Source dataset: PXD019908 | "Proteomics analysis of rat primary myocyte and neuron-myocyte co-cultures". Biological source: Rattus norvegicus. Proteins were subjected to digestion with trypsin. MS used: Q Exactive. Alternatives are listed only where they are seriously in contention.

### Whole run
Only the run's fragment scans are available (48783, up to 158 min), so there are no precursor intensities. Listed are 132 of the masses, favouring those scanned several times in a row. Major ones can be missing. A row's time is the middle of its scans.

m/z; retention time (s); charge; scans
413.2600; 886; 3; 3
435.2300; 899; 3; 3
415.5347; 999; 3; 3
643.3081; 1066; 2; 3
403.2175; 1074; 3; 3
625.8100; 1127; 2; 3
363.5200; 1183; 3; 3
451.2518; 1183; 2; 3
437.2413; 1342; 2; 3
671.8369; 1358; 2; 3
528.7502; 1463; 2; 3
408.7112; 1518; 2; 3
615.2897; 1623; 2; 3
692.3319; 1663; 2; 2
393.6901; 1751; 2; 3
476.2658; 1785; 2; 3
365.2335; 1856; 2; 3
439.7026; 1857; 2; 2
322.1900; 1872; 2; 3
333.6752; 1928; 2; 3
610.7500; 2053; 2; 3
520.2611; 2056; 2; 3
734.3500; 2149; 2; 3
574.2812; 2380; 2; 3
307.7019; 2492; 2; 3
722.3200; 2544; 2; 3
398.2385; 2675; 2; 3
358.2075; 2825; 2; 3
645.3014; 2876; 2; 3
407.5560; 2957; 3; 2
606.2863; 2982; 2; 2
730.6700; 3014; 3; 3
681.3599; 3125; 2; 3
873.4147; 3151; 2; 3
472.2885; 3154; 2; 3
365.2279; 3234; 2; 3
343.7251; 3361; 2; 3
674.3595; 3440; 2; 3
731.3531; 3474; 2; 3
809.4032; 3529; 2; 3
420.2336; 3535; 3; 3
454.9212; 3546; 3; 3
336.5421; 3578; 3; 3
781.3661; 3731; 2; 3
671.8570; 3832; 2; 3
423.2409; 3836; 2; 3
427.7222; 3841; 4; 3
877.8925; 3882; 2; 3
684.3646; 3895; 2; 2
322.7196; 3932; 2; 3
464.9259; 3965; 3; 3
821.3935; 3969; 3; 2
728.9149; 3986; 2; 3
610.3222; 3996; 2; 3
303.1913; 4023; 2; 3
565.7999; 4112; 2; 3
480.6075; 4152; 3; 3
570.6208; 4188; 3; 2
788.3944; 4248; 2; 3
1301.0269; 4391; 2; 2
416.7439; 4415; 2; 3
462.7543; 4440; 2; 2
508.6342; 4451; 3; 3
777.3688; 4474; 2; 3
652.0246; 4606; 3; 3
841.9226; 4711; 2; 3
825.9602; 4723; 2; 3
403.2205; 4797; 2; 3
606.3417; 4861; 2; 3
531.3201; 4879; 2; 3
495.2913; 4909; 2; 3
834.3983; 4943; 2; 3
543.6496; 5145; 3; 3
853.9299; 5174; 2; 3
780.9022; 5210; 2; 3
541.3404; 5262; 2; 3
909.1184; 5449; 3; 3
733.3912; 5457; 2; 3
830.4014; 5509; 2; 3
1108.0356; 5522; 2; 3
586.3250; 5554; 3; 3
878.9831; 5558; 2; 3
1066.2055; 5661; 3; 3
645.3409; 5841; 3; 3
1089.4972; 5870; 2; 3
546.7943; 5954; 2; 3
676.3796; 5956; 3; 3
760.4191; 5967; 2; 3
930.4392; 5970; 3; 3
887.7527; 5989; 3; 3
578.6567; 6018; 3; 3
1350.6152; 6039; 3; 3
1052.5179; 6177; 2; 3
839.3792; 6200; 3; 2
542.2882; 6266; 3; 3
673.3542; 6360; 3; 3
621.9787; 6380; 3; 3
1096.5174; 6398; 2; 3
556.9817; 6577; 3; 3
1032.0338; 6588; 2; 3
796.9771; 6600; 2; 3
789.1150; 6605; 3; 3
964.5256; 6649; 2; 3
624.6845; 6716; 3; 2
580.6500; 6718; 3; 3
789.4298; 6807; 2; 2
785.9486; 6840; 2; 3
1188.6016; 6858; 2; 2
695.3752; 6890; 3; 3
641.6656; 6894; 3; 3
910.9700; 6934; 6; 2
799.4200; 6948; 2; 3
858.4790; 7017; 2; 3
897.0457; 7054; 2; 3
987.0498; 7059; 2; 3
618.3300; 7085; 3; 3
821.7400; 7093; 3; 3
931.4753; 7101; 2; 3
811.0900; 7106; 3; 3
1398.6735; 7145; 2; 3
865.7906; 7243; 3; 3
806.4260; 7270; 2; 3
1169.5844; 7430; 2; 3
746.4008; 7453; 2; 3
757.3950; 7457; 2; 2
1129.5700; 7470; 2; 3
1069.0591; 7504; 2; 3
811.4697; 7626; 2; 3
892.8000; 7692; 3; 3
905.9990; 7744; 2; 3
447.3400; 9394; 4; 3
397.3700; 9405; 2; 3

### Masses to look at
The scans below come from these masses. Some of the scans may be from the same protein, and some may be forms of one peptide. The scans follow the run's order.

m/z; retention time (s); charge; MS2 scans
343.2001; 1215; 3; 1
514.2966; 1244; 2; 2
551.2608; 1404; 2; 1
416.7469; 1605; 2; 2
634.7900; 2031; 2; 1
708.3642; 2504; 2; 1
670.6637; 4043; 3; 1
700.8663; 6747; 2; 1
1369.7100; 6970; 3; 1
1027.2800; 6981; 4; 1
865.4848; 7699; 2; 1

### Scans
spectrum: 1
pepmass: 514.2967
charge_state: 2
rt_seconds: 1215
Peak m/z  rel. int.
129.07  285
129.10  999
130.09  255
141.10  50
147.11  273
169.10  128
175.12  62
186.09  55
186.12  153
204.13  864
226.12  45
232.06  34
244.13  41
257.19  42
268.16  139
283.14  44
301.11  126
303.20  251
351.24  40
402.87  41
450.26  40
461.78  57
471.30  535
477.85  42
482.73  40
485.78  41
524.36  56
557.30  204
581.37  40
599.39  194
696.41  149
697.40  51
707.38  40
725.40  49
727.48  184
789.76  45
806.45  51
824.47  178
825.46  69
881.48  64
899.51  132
First choice: GAGDKKPAVGK
Certainty: very strong
Lower-ranked matches: none in contention
Protein: Large ribosomal subunit protein uL4 (Rpl4, P50878)
Fragment ions: 147.11 = y1; 204.13 = y2; 303.20 = y3; 471.30 = y5; 599.39 = y6; 727.48 = y7; 485.78 = y10++; 129.07 = b2; 186.09 = b3; 301.11 = b4; 557.30 = b6; 725.40 = b8; 824.47 = b9; 881.48 = b10; 129.10 = y1-H2O; 130.09 = y1-NH3; 186.12 = y2-H2O; 707.38 = b8-H2O; 806.45 = b9-H2O; 697.40 = a8; 141.10 = internal PA-CO; 169.10 = internal PA; 244.13 = internal DK; 268.16 = internal PAV

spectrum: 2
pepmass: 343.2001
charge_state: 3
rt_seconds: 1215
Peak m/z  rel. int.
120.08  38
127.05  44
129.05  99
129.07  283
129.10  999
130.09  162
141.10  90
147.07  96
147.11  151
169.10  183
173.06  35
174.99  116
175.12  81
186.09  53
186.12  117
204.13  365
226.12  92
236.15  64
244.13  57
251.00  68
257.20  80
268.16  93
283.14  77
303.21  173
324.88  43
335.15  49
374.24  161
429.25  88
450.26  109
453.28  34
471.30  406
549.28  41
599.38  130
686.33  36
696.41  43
Same neutral mass as scan 1, at another charge and at about the same time. Recurring here: scan 1's b2, b3, y1, y2, y3, y5 and y6.
First choice: GAGDKKPAVGK
Certainty: very strong
Lower-ranked matches: none in contention
Protein: Large ribosomal subunit protein uL4 (Rpl4, P50878)
Fragment ions: 147.11 = y1; 204.13 = y2; 303.21 = y3; 374.24 = y4; 471.30 = y5; 236.15 = y5++; 599.38 = y6; 450.26 = y9++; 129.07 = b2; 186.09 = b3; 129.10 = y1-H2O; 130.09 = y1-NH3; 186.12 = y2-H2O; 141.10 = internal PA-CO; 169.10 = internal PA; 173.06 = internal GD; 244.13 = internal DK; 257.20 = internal KK; 268.16 = internal PAV

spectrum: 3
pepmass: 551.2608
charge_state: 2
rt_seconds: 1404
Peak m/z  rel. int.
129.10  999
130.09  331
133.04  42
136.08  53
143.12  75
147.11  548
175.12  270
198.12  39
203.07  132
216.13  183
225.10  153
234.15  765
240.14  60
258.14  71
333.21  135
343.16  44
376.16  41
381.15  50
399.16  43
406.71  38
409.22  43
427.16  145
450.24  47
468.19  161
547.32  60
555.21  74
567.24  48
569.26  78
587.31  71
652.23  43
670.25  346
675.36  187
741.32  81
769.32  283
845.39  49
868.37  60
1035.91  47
First choice: SDSHQDVVSK
Certainty: very strong
Lower-ranked matches: none in contention
Protein: WASH complex subunit 2 (Washc2, Q80X08)
Fragment ions: 147.11 = y1; 234.15 = y2; 333.21 = y3; 547.32 = y5; 675.36 = y6; 406.71 = y7++; 450.24 = y8++; 203.07 = b2; 427.16 = b4; 555.21 = b5; 670.25 = b6; 769.32 = b7; 868.37 = b8; 129.10 = y1-H2O; 130.09 = y1-NH3; 216.13 = y2-H2O; 652.23 = b6-H2O; 376.16 = b7-H2O++; 399.16 = a4; 225.10 = internal SH; 381.15 = internal HQD; 468.19 = internal DSHQ

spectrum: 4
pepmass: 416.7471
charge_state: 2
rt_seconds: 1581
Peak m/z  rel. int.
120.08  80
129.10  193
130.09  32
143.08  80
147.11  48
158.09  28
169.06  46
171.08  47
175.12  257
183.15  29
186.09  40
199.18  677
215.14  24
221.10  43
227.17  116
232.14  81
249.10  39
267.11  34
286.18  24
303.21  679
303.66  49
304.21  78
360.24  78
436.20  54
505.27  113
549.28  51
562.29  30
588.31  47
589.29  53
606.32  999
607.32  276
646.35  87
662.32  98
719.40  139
First choice: LITSDKR
Certainty: very strong
Lower-ranked matches: none in contention
Protein: Succinate--CoA ligase [ADP-forming] subunit beta, mitochondrial (Sucla2, F1LM47)
Fragment ions: 175.12 = y1; 303.21 = y2; 505.27 = y4; 606.32 = y5; 303.66 = y5++; 719.40 = y6; 227.17 = b2; 158.09 = y1-NH3; 286.18 = y2-NH3; 588.31 = y5-H2O; 589.29 = y5-NH3; 199.18 = a2; 215.14 = internal IT

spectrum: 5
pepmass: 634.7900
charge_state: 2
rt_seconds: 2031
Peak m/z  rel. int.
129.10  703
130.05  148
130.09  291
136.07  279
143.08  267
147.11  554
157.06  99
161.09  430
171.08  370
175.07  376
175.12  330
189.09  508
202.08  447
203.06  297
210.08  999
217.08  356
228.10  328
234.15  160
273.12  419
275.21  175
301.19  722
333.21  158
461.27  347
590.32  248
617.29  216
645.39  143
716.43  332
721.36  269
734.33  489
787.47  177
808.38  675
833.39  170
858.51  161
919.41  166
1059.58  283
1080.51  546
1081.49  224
First choice: STGSQSMEGASVK
Certainty: very strong
Lower-ranked matches: none in contention
Protein: WASH complex subunit 2 (Washc2, Q80X08)
Fragment ions: 147.11 = y1; 333.21 = y3; 461.27 = y5; 590.32 = y6; 721.36 = y7; 808.38 = y8; 1080.51 = y11; 189.09 = b2; 129.10 = y1-H2O; 130.09 = y1-NH3; 919.41 = y9-NH3; 171.08 = b2-H2O; 228.10 = b3-H2O; 161.09 = a2; 273.12 = internal GSQ

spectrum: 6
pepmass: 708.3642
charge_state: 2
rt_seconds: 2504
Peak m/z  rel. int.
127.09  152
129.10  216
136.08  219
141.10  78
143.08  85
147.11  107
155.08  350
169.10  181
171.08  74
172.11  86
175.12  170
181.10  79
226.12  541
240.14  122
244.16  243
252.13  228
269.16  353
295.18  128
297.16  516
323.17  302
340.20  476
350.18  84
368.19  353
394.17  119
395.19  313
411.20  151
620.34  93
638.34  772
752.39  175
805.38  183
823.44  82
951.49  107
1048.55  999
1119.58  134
First choice: GPAAAPGAANPPAEPK
Certainty: very strong
Lower-ranked matches: none in contention
Protein: Ubiquilin 2 (Ubqln2, D4AA63)
Fragment ions: 147.11 = y1; 244.16 = y2; 638.34 = y6; 752.39 = y7; 823.44 = y8; 951.49 = y10; 1048.55 = y11; 1119.58 = y12; 155.08 = b2; 226.12 = b3; 297.16 = b4; 368.19 = b5; 129.10 = y1-H2O; 620.34 = y6-H2O; 350.18 = b5-H2O; 127.09 = a2; 269.16 = a4; 340.20 = a5; 141.10 = internal PA-CO; 143.08 = internal AA; 169.10 = internal PA; 240.14 = internal PAA; 395.19 = internal PPAE; 411.20 = internal PGAAN

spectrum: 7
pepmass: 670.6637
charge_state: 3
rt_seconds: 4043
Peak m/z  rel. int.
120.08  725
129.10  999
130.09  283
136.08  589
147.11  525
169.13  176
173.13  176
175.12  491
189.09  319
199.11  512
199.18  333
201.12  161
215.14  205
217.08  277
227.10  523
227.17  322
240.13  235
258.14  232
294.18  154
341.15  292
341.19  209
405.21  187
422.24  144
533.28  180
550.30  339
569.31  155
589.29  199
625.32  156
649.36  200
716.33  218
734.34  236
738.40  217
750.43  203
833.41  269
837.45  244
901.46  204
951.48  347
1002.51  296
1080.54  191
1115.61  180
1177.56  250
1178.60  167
First choice: EKEEFAVPENSTVQQFK
Certainty: very strong
Lower-ranked matches: none in contention
Protein: Ubiquilin 2 (Ubqln2, D4AA63)
Fragment ions: 147.11 = y1; 294.18 = y2; 422.24 = y3; 550.30 = y4; 649.36 = y5; 750.43 = y6; 837.45 = y7; 951.48 = y8; 1080.54 = y9; 589.29 = y10++; 258.14 = b2; 734.34 = b6; 833.41 = b7; 129.10 = y1-H2O; 130.09 = y1-NH3; 405.21 = y3-NH3; 533.28 = y4-NH3; 240.13 = b2-H2O; 716.33 = b6-H2O; 173.13 = internal TV-CO; 189.09 = internal ST; 199.11 = internal PE-CO; 201.12 = internal TV; 227.10 = internal PE; 341.15 = internal PEN; 120.08 = immonium F

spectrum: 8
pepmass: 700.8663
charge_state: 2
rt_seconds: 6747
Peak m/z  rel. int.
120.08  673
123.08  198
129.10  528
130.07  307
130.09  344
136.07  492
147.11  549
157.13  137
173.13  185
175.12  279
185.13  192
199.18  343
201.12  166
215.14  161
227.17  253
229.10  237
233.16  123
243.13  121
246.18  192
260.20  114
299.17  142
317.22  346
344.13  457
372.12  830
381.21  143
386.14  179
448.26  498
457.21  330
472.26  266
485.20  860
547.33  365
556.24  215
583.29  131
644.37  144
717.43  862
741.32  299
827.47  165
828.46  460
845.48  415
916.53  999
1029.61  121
First choice: C(+39.99)DIIAQGIVMAVK
Certainty: moderate
Lower-ranked matches: none in contention
Protein: Succinate--CoA ligase [ADP-forming] subunit beta, mitochondrial (Sucla2, F1LM47), if the peptide is right
Fragment ions: 147.11 = y1; 246.18 = y2; 317.22 = y3; 448.26 = y4; 547.33 = y5; 717.43 = y7; 845.48 = y8; 916.53 = y9; 1029.61 = y10; 372.12 = b3; 485.20 = b4; 556.24 = b5; 741.32 = b7; 129.10 = y1-H2O; 130.09 = y1-NH3; 828.46 = y8-NH3; 344.13 = a3; 457.21 = a4; 157.13 = internal IA-CO; 185.13 = internal IA; 199.18 = internal II-CO; 227.17 = internal II; 299.17 = internal QGI

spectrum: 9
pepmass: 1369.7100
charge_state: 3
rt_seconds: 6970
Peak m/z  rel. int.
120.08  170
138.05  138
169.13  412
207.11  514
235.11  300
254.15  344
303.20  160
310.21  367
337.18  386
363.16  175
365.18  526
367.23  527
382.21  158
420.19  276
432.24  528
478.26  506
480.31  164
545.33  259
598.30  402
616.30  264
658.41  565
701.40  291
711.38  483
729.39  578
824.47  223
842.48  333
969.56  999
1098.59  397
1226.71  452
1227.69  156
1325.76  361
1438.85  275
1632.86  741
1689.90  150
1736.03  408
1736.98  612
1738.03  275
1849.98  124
First choice: SFQGPVLIGSSQGGVNIEDVAAENPEAIVKEPVDIIEGVK via the M+2 peak
Certainty: weak
Lower-ranked matches: SFQGPVLIGSSQGGVN(+0.98)IEDVAAENPEAIVKEPVDIIEGVK via the M+1 peak (very weak); SFQGPVLIGSSQGGVNIEDVAAEN(+0.98)PEAIVKEPVDIIEGVK via the M+1 peak (very weak); SFQGPVLIGSSQ(+0.98)GGVNIEDVAAENPEAIVKEPVDIIEGVK via the M+1 peak (very weak)
Either deamidation, or the instrument picked a heavier isotope.
Protein: Succinate--CoA ligase [ADP-forming] subunit beta, mitochondrial (Sucla2, F1LM47)
Fragment ions (first sequence): 303.20 = y3; 432.24 = y4; 545.33 = y5; 658.41 = y6; 969.56 = y9; 1098.59 = y10; 1226.71 = y11; 1325.76 = y12; 1438.85 = y13; 235.11 = b2; 363.16 = b3; 420.19 = b4; 616.30 = b6; 729.39 = b7; 842.48 = b8; 598.30 = b6-H2O; 711.38 = b7-H2O; 824.47 = b8-H2O; 207.11 = a2; 254.15 = internal GPV; 310.21 = internal PVL; 367.23 = internal GPVL; 382.21 = internal QGPV; 480.31 = internal PVLIG; 120.08 = immonium F

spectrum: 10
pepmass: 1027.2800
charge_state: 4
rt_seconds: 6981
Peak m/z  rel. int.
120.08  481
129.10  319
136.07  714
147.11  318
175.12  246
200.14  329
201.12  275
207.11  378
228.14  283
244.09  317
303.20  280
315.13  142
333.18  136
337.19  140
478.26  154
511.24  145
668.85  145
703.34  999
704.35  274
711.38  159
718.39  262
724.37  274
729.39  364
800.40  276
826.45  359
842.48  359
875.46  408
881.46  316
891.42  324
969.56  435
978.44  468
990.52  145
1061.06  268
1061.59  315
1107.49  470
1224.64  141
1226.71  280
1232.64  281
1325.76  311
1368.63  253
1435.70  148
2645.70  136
First choice: SFQGPVLIGSSQGGVN(+0.98)IEDVAAENPEAIVKEPVDIIEGVK
Certainty: very weak
Lower-ranked matches: SFQGPVLIGSSQGGVNIEDVAAENPEAIVKEPVDIIEGVK via the M+1 peak (very weak); SFQGPVLIGSSQ(+0.98)GGVNIEDVAAENPEAIVKEPVDIIEGVK (very weak)
Either deamidation, or the instrument picked a heavier isotope.
Protein: Succinate--CoA ligase [ADP-forming] subunit beta, mitochondrial (Sucla2, F1LM47), if the peptide is right
Fragment ions (first sequence): 147.11 = y1; 303.20 = y3; 969.56 = y9; 1226.71 = y11; 1325.76 = y12; 1061.06 = y20++; 1232.64 = y23++; 729.39 = b7; 842.48 = b8; 129.10 = y1-H2O; 711.38 = b7-H2O; 207.11 = a2; 315.13 = internal AEN; 120.08 = immonium F

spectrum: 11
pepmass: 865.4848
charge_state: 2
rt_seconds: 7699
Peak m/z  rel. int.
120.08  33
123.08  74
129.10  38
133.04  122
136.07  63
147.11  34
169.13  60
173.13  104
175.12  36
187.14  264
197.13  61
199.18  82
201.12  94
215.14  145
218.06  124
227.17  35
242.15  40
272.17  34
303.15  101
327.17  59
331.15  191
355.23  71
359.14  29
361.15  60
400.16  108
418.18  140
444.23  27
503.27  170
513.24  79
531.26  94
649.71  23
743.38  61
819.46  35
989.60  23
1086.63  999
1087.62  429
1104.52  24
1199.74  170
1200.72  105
First choice: SLC(+57.02)GIIPGLSSIFLPR
Certainty: very strong
Lower-ranked matches: none in contention
Protein: Zinc transporter 6 (Slc30a6, A0A8J8YBF1)
Fragment ions: 175.12 = y1; 272.17 = y2; 819.46 = y7; 1086.63 = y10; 1199.74 = y11; 201.12 = b2; 361.15 = b3; 418.18 = b4; 531.26 = b5; 400.16 = b4-H2O; 513.24 = b5-H2O; 173.13 = a2; 503.27 = a5; 199.18 = internal II-CO; 218.06 = internal C(+57.02)G; 227.17 = internal II; 331.15 = internal LC(+57.02)G; 444.23 = internal LC(+57.02)GI; 120.08 = immonium F; 133.04 = immonium C(cam)

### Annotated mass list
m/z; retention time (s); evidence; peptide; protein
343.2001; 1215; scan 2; GAGDKKPAVGK; Rpl4
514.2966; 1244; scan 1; GAGDKKPAVGK; Rpl4
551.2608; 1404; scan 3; SDSHQDVVSK; Washc2
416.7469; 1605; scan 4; LITSDKR; Sucla2
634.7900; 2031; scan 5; STGSQSMEGASVK; Washc2
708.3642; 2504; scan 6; GPAAAPGAANPPAEPK; Ubqln2
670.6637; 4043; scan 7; EKEEFAVPENSTVQQFK; Ubqln2
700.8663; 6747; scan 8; C(+39.99)DIIAQGIVMAVK (uncertain); Sucla2, if the peptide is right
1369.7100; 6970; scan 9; SFQGPVLIGSSQGGVNIEDVAAENPEAIVKEPVDIIEGVK via the M+2 peak (uncertain); Sucla2
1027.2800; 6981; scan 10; SFQGPVLIGSSQGGVN(+0.98)IEDVAAENPEAIVKEPVDIIEGVK (only a guess); Sucla2, if the peptide is right
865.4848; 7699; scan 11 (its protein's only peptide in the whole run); SLC(+57.02)GIIPGLSSIFLPR; Slc30a6 (rests on one peptide)

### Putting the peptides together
- Scans 3 and 5: 2 peptides of WASH complex subunit 2 (Washc2, Q80X08). These scans cover residues 1127-1139 and 1207-1216 of its 1328 residues.
- Scans 4 and 9: 2 peptides of Succinate--CoA ligase [ADP-forming] subunit beta, mitochondrial (Sucla2, F1LM47). These scans cover residues 161-200 and 348-354 of its 448 residues. Scans 8 and 10 may belong here too.
- Scans 6 and 7: 2 peptides of Ubiquilin 2 (Ubqln2, D4AA63). These scans cover residues 16-31 and 42-58 of its 638 residues.